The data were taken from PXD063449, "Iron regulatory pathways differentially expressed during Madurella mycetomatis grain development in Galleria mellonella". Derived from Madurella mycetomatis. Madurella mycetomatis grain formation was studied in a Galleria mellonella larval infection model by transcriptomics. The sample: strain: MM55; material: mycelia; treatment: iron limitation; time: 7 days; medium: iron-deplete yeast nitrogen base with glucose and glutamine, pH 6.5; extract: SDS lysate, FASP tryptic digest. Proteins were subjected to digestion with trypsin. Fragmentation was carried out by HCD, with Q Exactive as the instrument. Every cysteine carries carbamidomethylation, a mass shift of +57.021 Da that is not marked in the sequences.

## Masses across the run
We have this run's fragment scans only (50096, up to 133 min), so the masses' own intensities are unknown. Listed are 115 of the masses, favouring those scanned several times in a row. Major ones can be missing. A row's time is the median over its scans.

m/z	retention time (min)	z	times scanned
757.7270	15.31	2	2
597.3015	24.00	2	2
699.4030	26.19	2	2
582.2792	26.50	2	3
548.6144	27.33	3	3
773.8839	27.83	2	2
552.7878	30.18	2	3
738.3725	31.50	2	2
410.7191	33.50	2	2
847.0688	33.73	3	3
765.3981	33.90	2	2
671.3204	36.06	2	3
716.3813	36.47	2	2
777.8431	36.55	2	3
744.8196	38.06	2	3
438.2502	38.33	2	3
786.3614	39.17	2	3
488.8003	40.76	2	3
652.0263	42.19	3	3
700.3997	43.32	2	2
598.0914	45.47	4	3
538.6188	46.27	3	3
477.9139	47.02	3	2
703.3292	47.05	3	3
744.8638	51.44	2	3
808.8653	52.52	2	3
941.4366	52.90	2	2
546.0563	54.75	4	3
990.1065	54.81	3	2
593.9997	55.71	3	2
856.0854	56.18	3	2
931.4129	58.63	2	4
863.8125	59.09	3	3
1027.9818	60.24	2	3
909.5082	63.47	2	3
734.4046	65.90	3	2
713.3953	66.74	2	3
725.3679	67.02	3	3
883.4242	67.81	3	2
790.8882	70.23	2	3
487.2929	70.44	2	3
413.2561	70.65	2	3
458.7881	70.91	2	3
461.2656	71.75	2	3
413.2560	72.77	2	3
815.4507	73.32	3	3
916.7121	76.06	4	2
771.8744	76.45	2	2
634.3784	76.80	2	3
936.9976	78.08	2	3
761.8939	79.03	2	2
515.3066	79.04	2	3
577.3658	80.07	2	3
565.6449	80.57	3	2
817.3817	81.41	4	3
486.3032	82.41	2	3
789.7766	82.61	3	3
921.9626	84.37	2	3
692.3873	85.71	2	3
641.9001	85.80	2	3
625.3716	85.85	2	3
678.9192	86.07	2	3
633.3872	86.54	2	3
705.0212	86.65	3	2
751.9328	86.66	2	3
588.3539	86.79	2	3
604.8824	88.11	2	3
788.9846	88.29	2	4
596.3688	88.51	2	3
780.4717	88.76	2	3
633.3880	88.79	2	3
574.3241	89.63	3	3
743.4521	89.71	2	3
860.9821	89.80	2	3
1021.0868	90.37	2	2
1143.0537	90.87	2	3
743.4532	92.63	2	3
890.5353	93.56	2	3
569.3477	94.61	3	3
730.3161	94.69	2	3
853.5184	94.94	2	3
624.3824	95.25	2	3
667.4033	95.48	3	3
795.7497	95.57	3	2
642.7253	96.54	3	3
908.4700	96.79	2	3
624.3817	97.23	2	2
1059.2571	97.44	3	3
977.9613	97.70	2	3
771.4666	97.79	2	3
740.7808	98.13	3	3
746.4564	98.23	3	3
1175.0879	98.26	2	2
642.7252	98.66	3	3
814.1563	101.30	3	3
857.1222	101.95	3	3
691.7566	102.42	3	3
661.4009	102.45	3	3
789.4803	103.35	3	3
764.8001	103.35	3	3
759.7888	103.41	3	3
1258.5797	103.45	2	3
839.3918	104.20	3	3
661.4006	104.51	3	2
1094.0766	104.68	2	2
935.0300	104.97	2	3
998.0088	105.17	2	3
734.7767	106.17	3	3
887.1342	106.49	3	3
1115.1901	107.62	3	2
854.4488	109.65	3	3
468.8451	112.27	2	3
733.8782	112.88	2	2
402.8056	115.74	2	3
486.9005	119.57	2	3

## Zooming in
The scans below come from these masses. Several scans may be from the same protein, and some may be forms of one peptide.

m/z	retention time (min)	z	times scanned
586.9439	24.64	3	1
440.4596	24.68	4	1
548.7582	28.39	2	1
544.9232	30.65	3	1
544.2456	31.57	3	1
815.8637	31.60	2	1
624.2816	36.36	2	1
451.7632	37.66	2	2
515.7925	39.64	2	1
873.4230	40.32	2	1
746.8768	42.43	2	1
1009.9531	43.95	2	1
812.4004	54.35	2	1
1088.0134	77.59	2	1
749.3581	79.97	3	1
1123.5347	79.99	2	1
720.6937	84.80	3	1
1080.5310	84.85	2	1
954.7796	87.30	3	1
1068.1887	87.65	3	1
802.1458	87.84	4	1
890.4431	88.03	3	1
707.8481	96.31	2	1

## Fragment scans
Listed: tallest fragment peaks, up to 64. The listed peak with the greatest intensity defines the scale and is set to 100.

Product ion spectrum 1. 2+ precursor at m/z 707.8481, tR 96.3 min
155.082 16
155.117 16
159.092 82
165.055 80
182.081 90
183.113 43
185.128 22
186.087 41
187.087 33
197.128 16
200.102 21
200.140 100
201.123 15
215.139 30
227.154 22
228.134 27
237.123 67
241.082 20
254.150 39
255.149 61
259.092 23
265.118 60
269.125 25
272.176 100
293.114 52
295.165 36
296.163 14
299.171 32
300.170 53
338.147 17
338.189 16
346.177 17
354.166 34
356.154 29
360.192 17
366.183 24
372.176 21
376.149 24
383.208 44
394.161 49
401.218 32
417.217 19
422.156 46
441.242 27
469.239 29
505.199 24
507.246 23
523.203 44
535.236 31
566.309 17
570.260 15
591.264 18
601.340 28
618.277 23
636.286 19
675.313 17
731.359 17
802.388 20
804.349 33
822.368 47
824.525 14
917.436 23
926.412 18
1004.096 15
Ranking: {"WLTYEELANLY": "very high, 99%"}
Protein: Enolase (MMYC01_204193, A0A175W3F4)
Explained peaks: 182.08 (y1), 295.17 (y2), 300.17 (b2), 401.22 (b3), 822.37 (b6), 383.21 (b3-H2O), 675.31 (b5-H2O), 804.35 (b6-H2O), 917.44 (b7-H2O), 272.18 (a2), 299.17 (LAN internal), 354.17 (EEL-H2O internal), 372.18 (EEL internal), 376.15 (TYE-H2O internal), 394.16 (TYE internal), 422.16 (YEE internal), 507.25 (LTYE internal), 523.20 (TYEE internal), 535.24 (YEEL internal), 159.09 (immonium W)

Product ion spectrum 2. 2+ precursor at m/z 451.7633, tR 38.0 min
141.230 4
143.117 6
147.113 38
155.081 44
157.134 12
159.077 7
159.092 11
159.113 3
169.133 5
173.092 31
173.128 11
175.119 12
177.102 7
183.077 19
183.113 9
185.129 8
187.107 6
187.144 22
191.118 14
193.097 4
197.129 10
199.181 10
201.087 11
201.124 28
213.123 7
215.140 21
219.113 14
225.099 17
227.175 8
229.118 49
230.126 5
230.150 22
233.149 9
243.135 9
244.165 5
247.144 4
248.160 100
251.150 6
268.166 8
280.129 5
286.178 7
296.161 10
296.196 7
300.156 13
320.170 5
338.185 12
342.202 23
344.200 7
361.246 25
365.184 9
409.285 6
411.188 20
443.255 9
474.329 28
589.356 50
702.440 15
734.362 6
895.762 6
Ranking: {"EALDLITK": "very high, 99%"}
Protein: Enolase (MMYC01_204193, A0A175W3F4)
Explained peaks: 147.11 (y1), 248.16 (y2), 361.25 (y3), 474.33 (y4), 589.36 (y5), 702.44 (y6), 201.09 (b2), 230.15 (y2-H2O), 183.08 (b2-H2O), 296.16 (b3-H2O), 411.19 (b4-H2O), 173.09 (a2), 286.18 (a3), 157.13 (AL-CO internal), 185.13 (AL internal), 187.14 (IT-CO internal), 197.13 (IT-H2O internal), 199.18 (LI-CO internal), 201.12 (LD-CO internal), 215.14 (IT internal), 227.18 (LI internal), 229.12 (LD internal), 300.16 (ALD internal), 342.20 (LDL internal)

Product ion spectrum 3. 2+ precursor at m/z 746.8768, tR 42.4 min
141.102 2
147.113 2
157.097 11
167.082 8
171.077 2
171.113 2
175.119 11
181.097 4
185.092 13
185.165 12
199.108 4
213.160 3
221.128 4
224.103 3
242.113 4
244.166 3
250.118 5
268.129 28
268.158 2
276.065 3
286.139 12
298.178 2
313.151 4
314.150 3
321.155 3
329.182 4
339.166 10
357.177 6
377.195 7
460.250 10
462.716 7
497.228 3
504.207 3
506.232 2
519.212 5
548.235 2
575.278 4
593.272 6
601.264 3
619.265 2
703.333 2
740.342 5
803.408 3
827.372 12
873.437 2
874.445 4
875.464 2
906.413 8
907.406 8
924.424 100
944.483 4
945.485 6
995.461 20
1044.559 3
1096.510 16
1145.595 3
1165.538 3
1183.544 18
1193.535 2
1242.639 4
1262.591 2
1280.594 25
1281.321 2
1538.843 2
Ranking: {"IVPSTAPSFSEAMR": "very high, 99%"}
Protein: Enolase (MMYC01_204193, A0A175W3F4)
Explained peaks: 175.12 (y1), 377.20 (y3), 593.27 (y5), 740.34 (y6), 827.37 (y7), 924.42 (y8), 462.72 (y8^2), 995.46 (y9), 1096.51 (y10), 1183.54 (y11), 1280.59 (y12), 213.16 (b2), 906.41 (y8-H2O), 907.41 (y8-NH3), 1165.54 (y11-H2O), 1262.59 (y12-H2O), 185.17 (a2), 157.10 (PS-CO internal), 167.08 (PS-H2O internal), 185.09 (PS internal), 268.13 (PST-H2O internal), 286.14 (PST internal), 357.18 (PSTA internal), 548.24 (PSFSE internal)

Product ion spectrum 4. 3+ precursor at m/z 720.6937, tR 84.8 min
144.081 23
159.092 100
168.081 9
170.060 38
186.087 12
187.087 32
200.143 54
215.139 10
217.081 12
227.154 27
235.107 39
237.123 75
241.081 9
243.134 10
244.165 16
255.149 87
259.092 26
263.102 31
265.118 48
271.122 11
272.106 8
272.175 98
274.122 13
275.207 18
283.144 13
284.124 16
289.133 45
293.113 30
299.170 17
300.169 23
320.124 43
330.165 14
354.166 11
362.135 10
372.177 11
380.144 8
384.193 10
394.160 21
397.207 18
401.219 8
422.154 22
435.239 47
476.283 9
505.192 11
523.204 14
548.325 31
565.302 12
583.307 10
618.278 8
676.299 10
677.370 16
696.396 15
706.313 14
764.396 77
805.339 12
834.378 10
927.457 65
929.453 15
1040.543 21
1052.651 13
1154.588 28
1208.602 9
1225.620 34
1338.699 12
Compared with scan 1, the neutral mass is about 745.38 Da heavier. Shared peaks include that scan's b2 and b3. Moved by the same mass: scan 1's y1 to 927.46 (y7 here), y2 to 1040.54 (y8 here).
Ranking: {"WLTYEELANLYSELCKK": "very high, 99%"}
Protein: Enolase (MMYC01_204193, A0A175W3F4)
Explained peaks: 275.21 (y2), 435.24 (y3), 548.33 (y4), 677.37 (y5), 764.40 (y6), 927.46 (y7), 1040.54 (y8), 1154.59 (y9), 1225.62 (y10), 1338.70 (y11), 300.17 (b2), 401.22 (b3), 1208.60 (y10-NH3), 272.18 (a2), 299.17 (LAN internal), 330.17 (SEL internal), 354.17 (EEL-H2O internal), 362.14 (YSE-H2O internal), 372.18 (EEL internal), 380.14 (YSE internal), 394.16 (TYE internal), 422.15 (YEE internal), 523.20 (TYEE internal), 159.09 (immonium W)

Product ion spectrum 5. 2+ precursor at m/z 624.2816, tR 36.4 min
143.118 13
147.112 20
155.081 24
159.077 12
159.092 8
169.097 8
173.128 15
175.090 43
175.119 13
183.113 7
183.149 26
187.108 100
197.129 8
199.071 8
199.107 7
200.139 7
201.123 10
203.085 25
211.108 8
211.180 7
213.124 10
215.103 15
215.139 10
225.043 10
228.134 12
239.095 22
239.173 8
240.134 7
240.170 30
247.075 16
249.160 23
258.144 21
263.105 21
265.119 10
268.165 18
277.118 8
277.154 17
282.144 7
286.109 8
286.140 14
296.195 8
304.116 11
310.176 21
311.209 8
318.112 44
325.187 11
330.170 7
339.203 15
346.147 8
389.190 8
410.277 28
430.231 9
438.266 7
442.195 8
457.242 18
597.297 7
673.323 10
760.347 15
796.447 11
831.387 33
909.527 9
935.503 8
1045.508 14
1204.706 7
Ranking: {"AMDVASSEFYK": "very high, 99%"}
Protein: Enolase (MMYC01_204193, A0A175W3F4)
Explained peaks: 147.11 (y1), 310.18 (y2), 457.24 (y3), 673.32 (y5), 760.35 (y6), 831.39 (y7), 203.09 (b2), 318.11 (b3), 175.09 (a2), 240.13 (VAS-H2O internal), 258.14 (VAS internal), 286.14 (DVA internal), 304.12 (SSE internal)

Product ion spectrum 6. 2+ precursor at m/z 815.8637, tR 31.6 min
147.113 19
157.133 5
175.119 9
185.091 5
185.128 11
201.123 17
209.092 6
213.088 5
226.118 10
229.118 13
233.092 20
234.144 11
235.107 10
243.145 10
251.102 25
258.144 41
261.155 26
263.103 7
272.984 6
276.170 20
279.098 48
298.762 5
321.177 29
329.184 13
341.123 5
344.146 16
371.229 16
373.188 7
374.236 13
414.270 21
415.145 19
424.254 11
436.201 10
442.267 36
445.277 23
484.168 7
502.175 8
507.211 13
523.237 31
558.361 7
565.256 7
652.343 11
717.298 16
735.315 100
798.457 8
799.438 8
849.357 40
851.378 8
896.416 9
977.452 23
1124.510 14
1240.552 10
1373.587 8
Ranking: {"YDLDFKNPDSDSSK": "very high, 99%"}
Protein: Enolase (MMYC01_204193, A0A175W3F4)
Explained peaks: 147.11 (y1), 234.14 (y2), 321.18 (y3), 436.20 (y4), 523.24 (y5), 735.32 (y7), 849.36 (y8), 977.45 (y9), 1124.51 (y10), 279.10 (b2), 507.21 (b4), 896.42 (b7), 717.30 (y7-H2O), 251.10 (a2), 185.09 (PD-CO internal), 201.12 (DL-CO internal), 213.09 (PD internal), 229.12 (DL internal), 235.11 (DF-CO internal), 243.15 (KN internal), 263.10 (DF internal), 276.17 (FK internal), 344.15 (DLD internal), 415.15 (PDSD internal), 502.18 (PDSDS internal)

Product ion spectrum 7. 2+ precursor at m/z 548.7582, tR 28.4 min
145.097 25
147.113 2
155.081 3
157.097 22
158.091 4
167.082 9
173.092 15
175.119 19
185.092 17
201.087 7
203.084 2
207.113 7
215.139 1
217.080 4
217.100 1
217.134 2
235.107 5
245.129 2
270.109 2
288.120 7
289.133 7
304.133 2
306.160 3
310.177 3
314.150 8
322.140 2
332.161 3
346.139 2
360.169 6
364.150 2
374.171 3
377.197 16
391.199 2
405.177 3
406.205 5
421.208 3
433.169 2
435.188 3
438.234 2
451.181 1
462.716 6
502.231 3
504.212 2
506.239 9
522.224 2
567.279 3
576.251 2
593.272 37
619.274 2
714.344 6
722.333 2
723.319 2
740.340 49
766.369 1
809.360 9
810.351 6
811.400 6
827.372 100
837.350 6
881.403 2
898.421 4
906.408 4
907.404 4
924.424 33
Against scan 3, the neutral mass is about 396.24 Da lighter. Recurring here: scan 3's y1, y3, y5, y6, y7, y8 and y8^2.
Ranking: {"TAPSFSEAMR": "very high, 99%"}
Protein: Enolase (MMYC01_204193, A0A175W3F4)
Explained peaks: 175.12 (y1), 306.16 (y2), 377.20 (y3), 506.24 (y4), 593.27 (y5), 740.34 (y6), 827.37 (y7), 924.42 (y8), 462.72 (y8^2), 173.09 (b2), 158.09 (y1-NH3), 289.13 (y2-NH3), 360.17 (y3-NH3), 576.25 (y5-NH3), 722.33 (y6-H2O), 723.32 (y6-NH3), 809.36 (y7-H2O), 810.35 (y7-NH3), 906.41 (y8-H2O), 907.40 (y8-NH3), 155.08 (b2-H2O), 145.10 (a2), 157.10 (PS-CO internal), 167.08 (PS-H2O internal), 185.09 (PS internal), 201.09 (EA internal), 203.08 (AM internal), 207.11 (SF-CO internal), 217.08 (SE internal), 235.11 (SF internal), 270.11 (SEA-H2O internal), 288.12 (SEA internal), 314.15 (PSF-H2O internal), 322.14 (SFS internal), 332.16 (PSF internal), 346.14 (FSE-H2O internal), 364.15 (FSE internal), 435.19 (FSEA internal), 451.18 (SFSE internal), 619.27 (PSFSEA internal)

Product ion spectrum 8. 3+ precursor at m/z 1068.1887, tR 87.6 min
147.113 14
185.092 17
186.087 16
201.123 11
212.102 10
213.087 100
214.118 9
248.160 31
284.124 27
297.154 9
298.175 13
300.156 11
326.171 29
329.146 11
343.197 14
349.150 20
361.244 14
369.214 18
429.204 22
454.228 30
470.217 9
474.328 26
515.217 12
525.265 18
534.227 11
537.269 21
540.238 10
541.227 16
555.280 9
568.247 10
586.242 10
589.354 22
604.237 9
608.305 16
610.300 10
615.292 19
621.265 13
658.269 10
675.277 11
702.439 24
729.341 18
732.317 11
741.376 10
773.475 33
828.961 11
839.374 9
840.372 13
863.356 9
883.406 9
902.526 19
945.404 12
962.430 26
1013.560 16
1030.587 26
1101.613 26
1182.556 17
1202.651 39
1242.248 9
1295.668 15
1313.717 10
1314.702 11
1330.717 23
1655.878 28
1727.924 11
Relative to scan 2, this peptide measures about 2300.03 Da heavier. Shared peaks include scan 2's y1, y2, y3, y4, y5 and y6.
Ranking: {"ANYGQSAGNVGDEGGVAPDIQTAQEALDLITK": "very high, 99%"}
Protein: Enolase (MMYC01_204193, A0A175W3F4)
Explained peaks: 147.11 (y1), 248.16 (y2), 361.24 (y3), 474.33 (y4), 589.35 (y5), 702.44 (y6), 773.48 (y7), 1101.61 (y10), 1202.65 (y11), 1330.72 (y12), 1655.88 (y15), 186.09 (b2), 349.15 (b3), 534.23 (b5), 621.27 (b6), 863.36 (b9), 962.43 (b10), 604.24 (b6-NH3), 675.28 (b7-NH3), 945.40 (b10-NH3), 185.09 (PD-CO internal), 213.09 (PD internal), 214.12 (NV internal), 284.12 (APD internal), 300.16 (ALD internal), 326.17 (PDI internal), 329.15 (AQE internal), 343.20 (IQT internal), 454.23 (PDIQ internal), 555.28 (PDIQT internal)

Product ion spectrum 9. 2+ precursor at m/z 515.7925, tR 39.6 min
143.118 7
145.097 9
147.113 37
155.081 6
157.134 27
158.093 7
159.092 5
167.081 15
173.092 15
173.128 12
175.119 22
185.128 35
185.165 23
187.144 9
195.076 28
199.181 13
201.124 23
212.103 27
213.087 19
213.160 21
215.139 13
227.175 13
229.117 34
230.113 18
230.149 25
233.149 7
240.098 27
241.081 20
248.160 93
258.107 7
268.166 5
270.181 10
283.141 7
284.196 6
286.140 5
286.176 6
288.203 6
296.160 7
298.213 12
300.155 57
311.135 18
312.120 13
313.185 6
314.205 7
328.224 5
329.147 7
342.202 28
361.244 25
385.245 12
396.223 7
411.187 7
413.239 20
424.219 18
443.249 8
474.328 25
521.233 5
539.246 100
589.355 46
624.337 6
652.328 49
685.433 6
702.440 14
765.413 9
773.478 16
Compared with scan 2, this peptide measures about 128.06 Da heavier. Recurring here: that scan's y1, y2, y3, y4, y5 and y6. Shifted by that mass: that scan's b2 to 329.15 (b3 here).
Ranking: {"QEALDLITK": "very high, 99%"}
Protein: Enolase (MMYC01_204193, A0A175W3F4)
Explained peaks: 147.11 (y1), 248.16 (y2), 361.24 (y3), 474.33 (y4), 589.36 (y5), 702.44 (y6), 773.48 (y7), 258.11 (b2), 329.15 (b3), 230.15 (y2-H2O), 286.18 (y5-H2O^2), 443.25 (y8-NH3^2), 240.10 (b2-H2O), 241.08 (b2-NH3), 311.14 (b3-H2O), 312.12 (b3-NH3), 424.22 (b4-H2O), 539.25 (b5-H2O), 652.33 (b6-H2O), 765.41 (b7-H2O), 230.11 (a2), 157.13 (AL-CO internal), 185.13 (AL internal), 187.14 (IT-CO internal), 199.18 (LI-CO internal), 201.12 (LD-CO internal), 215.14 (IT internal), 227.18 (LI internal), 229.12 (LD internal), 300.16 (ALD internal), 328.22 (LIT internal), 342.20 (LDL internal), 413.24 (ALDL internal)

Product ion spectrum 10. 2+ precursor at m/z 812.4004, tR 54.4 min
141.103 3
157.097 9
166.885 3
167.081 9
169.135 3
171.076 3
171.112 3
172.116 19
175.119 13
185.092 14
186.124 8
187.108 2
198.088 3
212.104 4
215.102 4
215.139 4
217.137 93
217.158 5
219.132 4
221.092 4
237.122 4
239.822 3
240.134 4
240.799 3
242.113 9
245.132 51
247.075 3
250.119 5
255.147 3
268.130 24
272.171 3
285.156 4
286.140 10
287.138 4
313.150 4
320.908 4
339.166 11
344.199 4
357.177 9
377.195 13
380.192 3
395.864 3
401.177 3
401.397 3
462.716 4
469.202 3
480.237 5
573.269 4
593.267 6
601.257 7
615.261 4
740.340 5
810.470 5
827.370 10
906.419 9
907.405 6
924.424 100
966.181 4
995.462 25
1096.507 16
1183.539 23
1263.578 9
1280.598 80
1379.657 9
Compared with scan 3, this peptide measures about 131.05 Da heavier. The peaks in common include that scan's y6, y7, y8, y8^2, y9, y10, y11 and y12. Shifted by that mass: scan 3's b2 to 344.20 (b3 here).
Ranking: {"MIVPSTAPSFSEAMR": "very high, 99%"}
Protein: Enolase (MMYC01_204193, A0A175W3F4)
Explained peaks: 175.12 (y1), 377.20 (y3), 593.27 (y5), 740.34 (y6), 827.37 (y7), 924.42 (y8), 462.72 (y8^2), 995.46 (y9), 1096.51 (y10), 1183.54 (y11), 1280.60 (y12), 1379.66 (y13), 245.13 (b2), 344.20 (b3), 906.42 (y8-H2O), 907.41 (y8-NH3), 1263.58 (y12-NH3), 217.14 (a2), 157.10 (PS-CO internal), 167.08 (PS-H2O internal), 185.09 (PS internal), 268.13 (PST-H2O internal), 286.14 (PST internal), 357.18 (PSTA internal)

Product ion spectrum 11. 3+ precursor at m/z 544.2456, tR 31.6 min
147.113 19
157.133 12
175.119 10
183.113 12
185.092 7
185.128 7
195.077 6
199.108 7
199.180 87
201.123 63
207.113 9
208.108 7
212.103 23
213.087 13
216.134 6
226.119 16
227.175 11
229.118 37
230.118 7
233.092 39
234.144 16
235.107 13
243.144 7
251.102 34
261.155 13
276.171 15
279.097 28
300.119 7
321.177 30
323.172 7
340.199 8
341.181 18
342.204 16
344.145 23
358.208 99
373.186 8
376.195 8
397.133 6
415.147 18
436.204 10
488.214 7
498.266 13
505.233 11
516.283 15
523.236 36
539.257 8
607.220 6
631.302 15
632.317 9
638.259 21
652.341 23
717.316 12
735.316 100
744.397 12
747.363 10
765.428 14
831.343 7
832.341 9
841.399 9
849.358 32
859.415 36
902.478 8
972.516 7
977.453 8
Same neutral mass as scan 6, in a different charge state and at about the same time. Recurring here: that scan's y1, y2, y3, y4, y5, y7, y8 and y9.
Ranking: {"YDLDFKNPDSDSSK": "very high, 99%"}
Protein: Enolase (MMYC01_204193, A0A175W3F4)
Explained peaks: 147.11 (y1), 234.14 (y2), 321.18 (y3), 436.20 (y4), 523.24 (y5), 638.26 (y6), 735.32 (y7), 849.36 (y8), 977.45 (y9), 279.10 (b2), 216.13 (y2-H2O), 831.34 (y8-H2O), 251.10 (a2), 300.12 (PDS internal), 340.20 (KNP internal), 344.15 (DLD internal), 415.15 (PDSD internal)

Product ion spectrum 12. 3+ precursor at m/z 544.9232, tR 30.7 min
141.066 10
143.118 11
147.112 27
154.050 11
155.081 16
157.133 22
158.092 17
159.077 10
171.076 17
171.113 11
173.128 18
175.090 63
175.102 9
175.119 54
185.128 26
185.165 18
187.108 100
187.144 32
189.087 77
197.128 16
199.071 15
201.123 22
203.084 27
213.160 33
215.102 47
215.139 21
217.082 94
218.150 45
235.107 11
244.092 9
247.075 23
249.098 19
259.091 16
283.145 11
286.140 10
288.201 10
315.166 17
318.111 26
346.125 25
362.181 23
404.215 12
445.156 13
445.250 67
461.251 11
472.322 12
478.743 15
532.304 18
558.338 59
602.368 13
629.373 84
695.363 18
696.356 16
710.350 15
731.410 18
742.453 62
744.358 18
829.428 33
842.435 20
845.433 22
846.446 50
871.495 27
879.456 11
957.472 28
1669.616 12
Compared with scan 5, the neutral mass is about 385.20 Da heavier. The peaks in common include that scan's b2, b3 and y1. Shifted by that mass: scan 5's y2 to 695.36 (y6 here), y3 to 842.44 (y7 here).
Ranking: {"AMDVASSEFYKADAK": "very high, 99%"}
Protein: Enolase (MMYC01_204193, A0A175W3F4)
Explained peaks: 147.11 (y1), 218.15 (y2), 404.22 (y4), 532.30 (y5), 695.36 (y6), 842.44 (y7), 203.08 (b2), 318.11 (b3), 201.12 (y2-NH3), 315.17 (y3-H2O), 175.09 (a2)

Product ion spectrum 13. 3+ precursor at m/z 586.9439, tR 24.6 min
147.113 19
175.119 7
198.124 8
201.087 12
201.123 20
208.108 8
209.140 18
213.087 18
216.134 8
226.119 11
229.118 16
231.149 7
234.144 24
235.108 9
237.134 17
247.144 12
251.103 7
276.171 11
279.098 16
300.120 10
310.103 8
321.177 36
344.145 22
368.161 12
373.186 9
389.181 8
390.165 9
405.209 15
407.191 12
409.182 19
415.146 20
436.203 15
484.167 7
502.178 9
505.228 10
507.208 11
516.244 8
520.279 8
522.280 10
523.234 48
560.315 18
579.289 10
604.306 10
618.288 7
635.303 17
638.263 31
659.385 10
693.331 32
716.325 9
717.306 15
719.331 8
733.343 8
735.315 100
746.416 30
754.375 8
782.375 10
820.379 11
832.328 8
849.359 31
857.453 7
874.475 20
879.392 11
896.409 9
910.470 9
Against scan 11, this peptide measures about 128.09 Da heavier. Shared peaks include scan 11's y1, y2, y3, y4, y5, y6, y7 and y8. Moved by the same mass: that scan's b2 to 407.19 (b3 here).
Ranking: {"KYDLDFKNPDSDSSK": "very high, 99%"}
Protein: Enolase (MMYC01_204193, A0A175W3F4)
Explained peaks: 147.11 (y1), 234.14 (y2), 321.18 (y3), 436.20 (y4), 523.23 (y5), 638.26 (y6), 735.32 (y7), 368.16 (y7^2), 849.36 (y8), 407.19 (b3), 520.28 (b4), 635.30 (b5), 782.38 (b6), 910.47 (b7), 216.13 (y2-H2O), 505.23 (y5-H2O), 717.31 (y7-H2O), 832.33 (y8-NH3), 389.18 (b3-H2O), 390.17 (b3-NH3), 754.38 (a6), 201.12 (DL-CO internal), 213.09 (PD internal), 229.12 (DL internal), 251.10 (YD-CO internal), 276.17 (FK internal), 279.10 (YD internal), 300.12 (PDS internal), 344.15 (DLD internal), 415.15 (PDSD internal), 502.18 (PDSDS internal), 507.21 (YDLD internal)

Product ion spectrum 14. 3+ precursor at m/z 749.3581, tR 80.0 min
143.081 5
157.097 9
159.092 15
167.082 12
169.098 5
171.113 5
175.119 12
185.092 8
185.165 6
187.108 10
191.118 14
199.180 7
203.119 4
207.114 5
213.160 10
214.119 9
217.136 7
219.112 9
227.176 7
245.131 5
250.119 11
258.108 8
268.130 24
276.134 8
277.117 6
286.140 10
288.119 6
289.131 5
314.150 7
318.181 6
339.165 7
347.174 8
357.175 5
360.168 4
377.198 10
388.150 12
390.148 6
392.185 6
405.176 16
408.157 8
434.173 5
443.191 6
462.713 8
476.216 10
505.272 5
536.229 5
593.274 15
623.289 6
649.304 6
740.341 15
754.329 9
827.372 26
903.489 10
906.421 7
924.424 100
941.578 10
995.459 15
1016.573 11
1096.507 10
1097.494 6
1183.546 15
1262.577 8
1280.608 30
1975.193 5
Relative to scan 10, the neutral mass is about 622.27 Da heavier. Shared peaks include scan 10's y6, y7, y8, y8^2, y9, y10, y11 and y12.
Ranking: {"AFQEFMIVPSTAPSFSEAMR": "very high, 99%"}
Protein: Enolase (MMYC01_204193, A0A175W3F4)
Explained peaks: 175.12 (y1), 377.20 (y3), 593.27 (y5), 740.34 (y6), 827.37 (y7), 924.42 (y8), 462.71 (y8^2), 995.46 (y9), 1096.51 (y10), 1183.55 (y11), 1280.61 (y12), 219.11 (b2), 347.17 (b3), 476.22 (b4), 623.29 (b5), 754.33 (b6), 289.13 (y2-NH3), 360.17 (y3-NH3), 906.42 (y8-H2O), 1262.58 (y12-H2O), 191.12 (a2), 157.10 (PS-CO internal), 167.08 (PS-H2O internal), 169.10 (AP internal), 185.09 (PS internal), 185.17 (IV-CO internal), 213.16 (IV internal), 217.14 (MI-CO internal), 245.13 (MI internal), 258.11 (QE internal), 268.13 (PST-H2O internal), 276.13 (FQ internal), 277.12 (EF internal), 286.14 (PST internal), 288.12 (SEA internal), 357.18 (PSTA internal), 390.15 (EFM-H2O internal), 405.18 (FQE internal), 408.16 (EFM internal)

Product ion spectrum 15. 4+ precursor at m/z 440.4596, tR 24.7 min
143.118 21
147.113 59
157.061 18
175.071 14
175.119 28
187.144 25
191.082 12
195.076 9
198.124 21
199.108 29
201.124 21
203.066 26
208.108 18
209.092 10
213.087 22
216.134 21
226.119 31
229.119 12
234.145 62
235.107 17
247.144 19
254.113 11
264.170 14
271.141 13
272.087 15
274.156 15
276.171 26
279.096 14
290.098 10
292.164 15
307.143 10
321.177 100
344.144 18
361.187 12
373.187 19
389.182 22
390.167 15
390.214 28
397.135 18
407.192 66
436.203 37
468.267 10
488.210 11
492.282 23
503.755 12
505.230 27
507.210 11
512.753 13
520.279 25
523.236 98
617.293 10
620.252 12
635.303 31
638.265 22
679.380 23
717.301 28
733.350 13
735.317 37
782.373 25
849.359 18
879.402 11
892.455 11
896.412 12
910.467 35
The same neutral mass as scan 13, at another charge and at about the same time. Recurring here: that scan's y1, y2, y3, y4, y5, y6, y7 and y8.
Ranking: {"KYDLDFKNPDSDSSK": "very high, 99%"}
Protein: Enolase (MMYC01_204193, A0A175W3F4)
Explained peaks: 147.11 (y1), 234.15 (y2), 321.18 (y3), 436.20 (y4), 523.24 (y5), 638.27 (y6), 735.32 (y7), 849.36 (y8), 292.16 (b2), 407.19 (b3), 520.28 (b4), 635.30 (b5), 782.37 (b6), 910.47 (b7), 512.75 (b8^2), 216.13 (y2-H2O), 505.23 (y5-H2O), 620.25 (y6-H2O), 717.30 (y7-H2O), 274.16 (b2-H2O), 389.18 (b3-H2O), 390.17 (b3-NH3), 617.29 (b5-H2O), 892.46 (b7-H2O), 503.76 (b8-H2O^2), 264.17 (a2), 492.28 (a4), 157.06 (SS-H2O internal), 175.07 (SS internal), 201.12 (DL-CO internal), 203.07 (DS internal), 213.09 (PD internal), 229.12 (DL internal), 272.09 (SDS-H2O internal), 276.17 (FK internal), 279.10 (YD internal), 290.10 (SDS internal), 344.14 (DLD internal), 390.21 (FKN internal), 507.21 (YDLD internal)

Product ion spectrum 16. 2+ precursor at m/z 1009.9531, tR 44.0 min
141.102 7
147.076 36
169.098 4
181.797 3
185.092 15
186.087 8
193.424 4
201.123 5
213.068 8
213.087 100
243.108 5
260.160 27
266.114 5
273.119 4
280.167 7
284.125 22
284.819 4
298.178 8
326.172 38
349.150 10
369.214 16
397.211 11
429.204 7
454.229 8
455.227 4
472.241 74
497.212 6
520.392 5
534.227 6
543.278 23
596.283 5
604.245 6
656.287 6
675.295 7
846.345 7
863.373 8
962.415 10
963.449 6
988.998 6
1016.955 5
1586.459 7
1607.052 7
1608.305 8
Compared with scan 8, the neutral mass is about 1183.65 Da lighter. The peaks in common include scan 8's b2, b3, b5 and b9.
Ranking: {"ANYGQSAGNVGDEGGVAPDIQ": "high, 90%"}
Protein: Enolase (MMYC01_204193, A0A175W3F4)
Explained peaks: 147.08 (y1), 260.16 (y2), 472.24 (y4), 543.28 (y5), 186.09 (b2), 349.15 (b3), 534.23 (b5), 863.37 (b9), 454.23 (y4-H2O), 604.25 (b6-NH3), 846.35 (b9-NH3), 243.11 (AGN internal), 273.12 (GQS internal), 284.13 (APD internal), 326.17 (PDI internal), 397.21 (APDI internal)

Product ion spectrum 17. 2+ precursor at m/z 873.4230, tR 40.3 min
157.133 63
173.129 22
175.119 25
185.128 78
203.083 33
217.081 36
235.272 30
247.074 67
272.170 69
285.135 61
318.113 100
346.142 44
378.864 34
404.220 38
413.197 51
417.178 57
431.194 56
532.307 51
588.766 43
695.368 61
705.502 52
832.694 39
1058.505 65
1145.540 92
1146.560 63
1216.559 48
Against scan 12, this peptide measures about 113.08 Da heavier. Shared peaks include scan 12's y4, y5 and y6. Moved by the same mass: scan 12's b3 to 431.19 (b4 here).
Ranking: {"IAMDVASSEFYKADAK": "high, 90%"}
Protein: Enolase (MMYC01_204193, A0A175W3F4)
Explained peaks: 404.22 (y4), 532.31 (y5), 695.37 (y6), 1058.51 (y9), 1145.54 (y10), 185.13 (b2), 431.19 (b4), 157.13 (a2), 318.11 (AMD internal), 346.14 (MDV internal), 417.18 (AMDV internal)

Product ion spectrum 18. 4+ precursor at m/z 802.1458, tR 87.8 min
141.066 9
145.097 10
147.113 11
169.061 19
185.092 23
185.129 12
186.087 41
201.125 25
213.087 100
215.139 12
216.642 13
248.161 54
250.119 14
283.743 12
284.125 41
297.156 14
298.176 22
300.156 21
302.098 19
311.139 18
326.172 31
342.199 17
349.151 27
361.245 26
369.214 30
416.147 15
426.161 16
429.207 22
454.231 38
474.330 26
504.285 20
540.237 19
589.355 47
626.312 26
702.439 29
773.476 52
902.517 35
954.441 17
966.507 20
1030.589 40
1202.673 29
Ranking: {"ANYGQSAGNVGDEGGVAPDIQTAQEALDLITK at M+3": "high, 90%"}
Protein: Enolase (MMYC01_204193, A0A175W3F4)
Explained peaks: 147.11 (y1), 248.16 (y2), 361.25 (y3), 474.33 (y4), 589.36 (y5), 702.44 (y6), 773.48 (y7), 902.52 (y8), 1030.59 (y9), 1202.67 (y11), 186.09 (b2), 349.15 (b3), 169.06 (b2-NH3), 185.09 (PD-CO internal), 185.13 (AL internal), 213.09 (PD internal), 215.14 (IT internal), 284.13 (APD internal), 300.16 (ALD internal), 302.10 (GDE internal), 326.17 (PDI internal), 429.21 (QTAQ internal), 454.23 (PDIQ internal), 626.31 (PDIQTA internal)

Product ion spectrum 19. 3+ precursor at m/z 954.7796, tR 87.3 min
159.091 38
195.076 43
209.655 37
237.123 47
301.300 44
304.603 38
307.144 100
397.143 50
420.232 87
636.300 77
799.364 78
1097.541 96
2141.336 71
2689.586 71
Ranking: {"NPDSDSSKWLTYEELANLYSELCK": "low, 60%"}
Protein: Enolase (MMYC01_204193, A0A175W3F4), if the peptide is right
Explained peaks: 307.14 (y2), 420.23 (y3), 636.30 (y5), 799.36 (y6), 1097.54 (y9), 195.08 (b2-NH3), 397.14 (b4-NH3), 159.09 (immonium W)

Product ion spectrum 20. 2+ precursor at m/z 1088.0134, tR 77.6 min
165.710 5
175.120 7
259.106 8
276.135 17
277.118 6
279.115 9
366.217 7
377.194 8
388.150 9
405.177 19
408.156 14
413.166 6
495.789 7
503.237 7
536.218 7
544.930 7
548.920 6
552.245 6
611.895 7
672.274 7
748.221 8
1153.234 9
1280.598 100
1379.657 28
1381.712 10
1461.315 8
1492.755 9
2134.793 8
Against scan 14, this peptide measures about 71.04 Da lighter. Shared peaks include that scan's y1, y3 and y12. Shifted by that mass: that scan's b3 to 276.14 (b2 here), b4 to 405.18 (b3 here), b5 to 552.25 (b4 here).
Ranking: {"FQEFMIVPSTAPSFSEAMR": "high, 90%"}
Protein: Enolase (MMYC01_204193, A0A175W3F4)
Explained peaks: 175.12 (y1), 377.19 (y3), 1280.60 (y12), 1379.66 (y13), 1492.76 (y14), 276.14 (b2), 405.18 (b3), 552.25 (b4), 259.11 (b2-NH3), 388.15 (b3-NH3), 277.12 (EF internal), 279.12 (FM internal), 536.22 (QEFM internal)

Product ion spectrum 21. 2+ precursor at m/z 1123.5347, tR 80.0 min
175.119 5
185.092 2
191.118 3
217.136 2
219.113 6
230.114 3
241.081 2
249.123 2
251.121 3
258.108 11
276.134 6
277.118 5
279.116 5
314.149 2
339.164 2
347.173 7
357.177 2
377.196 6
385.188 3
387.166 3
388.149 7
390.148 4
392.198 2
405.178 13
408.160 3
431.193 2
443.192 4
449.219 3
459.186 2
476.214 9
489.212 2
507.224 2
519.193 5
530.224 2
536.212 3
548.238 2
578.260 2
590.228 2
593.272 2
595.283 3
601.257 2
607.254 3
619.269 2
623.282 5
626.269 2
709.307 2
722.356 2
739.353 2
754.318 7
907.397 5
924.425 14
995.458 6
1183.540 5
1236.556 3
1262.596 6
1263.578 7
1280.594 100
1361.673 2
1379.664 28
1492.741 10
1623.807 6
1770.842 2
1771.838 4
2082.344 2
The same neutral mass as scan 14, in a different charge state and at about the same time. The peaks in common include scan 14's b6, y1, y3, y5, y8, y9, y11 and y12.
Ranking: {"AFQEFMIVPSTAPSFSEAMR": "very high, 99%"}
Protein: Enolase (MMYC01_204193, A0A175W3F4)
Explained peaks: 175.12 (y1), 377.20 (y3), 593.27 (y5), 924.43 (y8), 995.46 (y9), 1183.54 (y11), 1280.59 (y12), 1379.66 (y13), 1492.74 (y14), 1770.84 (y16), 219.11 (b2), 347.17 (b3), 476.21 (b4), 623.28 (b5), 754.32 (b6), 489.21 (y4-NH3), 907.40 (y8-NH3), 1263.58 (y12-NH3), 459.19 (b4-NH3), 191.12 (a2), 595.28 (a5), 185.09 (PS internal), 230.11 (QE-CO internal), 249.12 (EF-CO internal), 251.12 (FM-CO internal), 258.11 (QE internal), 276.13 (FQ internal), 277.12 (EF internal), 279.12 (FM internal), 357.18 (PSTA internal), 387.17 (FQE-H2O internal), 390.15 (EFM-H2O internal), 392.20 (FMI internal), 405.18 (FQE internal), 408.16 (EFM internal), 548.24 (PSFSE internal), 619.27 (PSFSEA internal), 1771.84 (y16 isotope)

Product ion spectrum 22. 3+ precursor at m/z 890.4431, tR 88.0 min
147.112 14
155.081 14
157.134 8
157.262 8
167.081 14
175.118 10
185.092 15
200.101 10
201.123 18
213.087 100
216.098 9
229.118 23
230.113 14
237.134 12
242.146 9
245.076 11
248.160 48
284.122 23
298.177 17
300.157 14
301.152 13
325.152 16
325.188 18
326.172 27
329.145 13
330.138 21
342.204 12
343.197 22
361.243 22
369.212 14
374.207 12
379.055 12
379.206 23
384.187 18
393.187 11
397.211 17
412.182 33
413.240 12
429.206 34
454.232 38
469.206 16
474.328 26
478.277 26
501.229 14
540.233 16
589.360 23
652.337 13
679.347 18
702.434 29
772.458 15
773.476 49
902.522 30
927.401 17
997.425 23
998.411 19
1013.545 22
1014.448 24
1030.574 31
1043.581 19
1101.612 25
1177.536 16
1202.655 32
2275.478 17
Compared with scan 8, this peptide measures about 533.24 Da lighter. Shared peaks include scan 8's y2, y3, y4, y5, y6, y7, y10 and y11.
Ranking: {"SAGNVGDEGGVAPDIQTAQEALDLITK": "very high, 99%"}
Protein: Enolase (MMYC01_204193, A0A175W3F4)
Explained peaks: 147.11 (y1), 248.16 (y2), 361.24 (y3), 474.33 (y4), 589.36 (y5), 702.43 (y6), 773.48 (y7), 902.52 (y8), 1030.57 (y9), 1101.61 (y10), 1202.66 (y11), 216.10 (b3), 330.14 (b4), 429.21 (b5), 1014.45 (b12), 1013.55 (y9-NH3), 412.18 (b5-NH3), 469.21 (b6-NH3), 997.43 (b12-NH3), 284.12 (APD internal), 300.16 (ALD internal), 301.15 (QTA internal), 325.19 (GVAP internal), 326.17 (PDI internal), 329.15 (AQE internal), 342.20 (LDL internal), 343.20 (IQT internal), 413.24 (ALDL internal), 454.23 (PDIQ internal)

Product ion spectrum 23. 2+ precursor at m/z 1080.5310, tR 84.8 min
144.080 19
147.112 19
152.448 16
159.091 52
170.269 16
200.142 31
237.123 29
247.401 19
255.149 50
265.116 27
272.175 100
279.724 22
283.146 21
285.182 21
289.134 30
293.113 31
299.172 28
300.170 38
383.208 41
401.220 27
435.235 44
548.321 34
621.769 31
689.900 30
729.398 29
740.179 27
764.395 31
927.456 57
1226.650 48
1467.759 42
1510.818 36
The same neutral mass as scan 4, at another charge and at about the same time. Shared peaks include that scan's b2, b3, y3, y4, y6 and y7.
Ranking: {"WLTYEELANLYSELCKK": "high, 90%"}
Protein: Enolase (MMYC01_204193, A0A175W3F4)
Explained peaks: 147.11 (y1), 435.24 (y3), 548.32 (y4), 764.40 (y6), 927.46 (y7), 1467.76 (y12), 300.17 (b2), 401.22 (b3), 383.21 (b3-H2O), 272.18 (a2), 237.12 (TY-CO internal), 265.12 (TY internal), 289.13 (CK internal), 293.11 (YE internal), 299.17 (LAN internal), 159.09 (immonium W)

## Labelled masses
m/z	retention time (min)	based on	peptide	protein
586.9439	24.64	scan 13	KYDLDFKNPDSDSSK	Enolase (A0A175W3F4)
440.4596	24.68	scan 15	KYDLDFKNPDSDSSK	Enolase (A0A175W3F4)
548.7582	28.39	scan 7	TAPSFSEAMR	Enolase (A0A175W3F4)
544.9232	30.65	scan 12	AMDVASSEFYKADAK	Enolase (A0A175W3F4)
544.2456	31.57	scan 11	YDLDFKNPDSDSSK	Enolase (A0A175W3F4)
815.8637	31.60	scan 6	YDLDFKNPDSDSSK	Enolase (A0A175W3F4)
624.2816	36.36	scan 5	AMDVASSEFYK	Enolase (A0A175W3F4)
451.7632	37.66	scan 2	EALDLITK	Enolase (A0A175W3F4)
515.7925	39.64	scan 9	QEALDLITK	Enolase (A0A175W3F4)
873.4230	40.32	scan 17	IAMDVASSEFYKADAK	Enolase (A0A175W3F4)
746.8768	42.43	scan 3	IVPSTAPSFSEAMR	Enolase (A0A175W3F4)
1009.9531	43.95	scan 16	ANYGQSAGNVGDEGGVAPDIQ	Enolase (A0A175W3F4)
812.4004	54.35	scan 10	MIVPSTAPSFSEAMR	Enolase (A0A175W3F4)
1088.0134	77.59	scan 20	FQEFMIVPSTAPSFSEAMR	Enolase (A0A175W3F4)
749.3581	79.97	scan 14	AFQEFMIVPSTAPSFSEAMR	Enolase (A0A175W3F4)
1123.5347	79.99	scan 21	AFQEFMIVPSTAPSFSEAMR	Enolase (A0A175W3F4)
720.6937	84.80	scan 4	WLTYEELANLYSELCKK	Enolase (A0A175W3F4)
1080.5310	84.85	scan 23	WLTYEELANLYSELCKK	Enolase (A0A175W3F4)
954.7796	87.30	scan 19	NPDSDSSKWLTYEELANLYSELCK (uncertain)	Enolase (A0A175W3F4), if the peptide is right
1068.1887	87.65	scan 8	ANYGQSAGNVGDEGGVAPDIQTAQEALDLITK	Enolase (A0A175W3F4)
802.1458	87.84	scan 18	ANYGQSAGNVGDEGGVAPDIQTAQEALDLITK at M+3	Enolase (A0A175W3F4)
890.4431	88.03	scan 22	SAGNVGDEGGVAPDIQTAQEALDLITK	Enolase (A0A175W3F4)
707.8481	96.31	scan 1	WLTYEELANLY	Enolase (A0A175W3F4)

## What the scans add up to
- Scans 1, 2, 3, 4, 5, 6, 7, 8, 9, 10, 11, 12, 13, 14, 15, 16, 17, 18, 20, 21, 22 and 23: 17 peptides of Enolase (MMYC01_204193, A0A175W3F4). These scans cover residues 165-184, 199-230 and 243-290 of its 438 residues. Scan 19 may belong here too.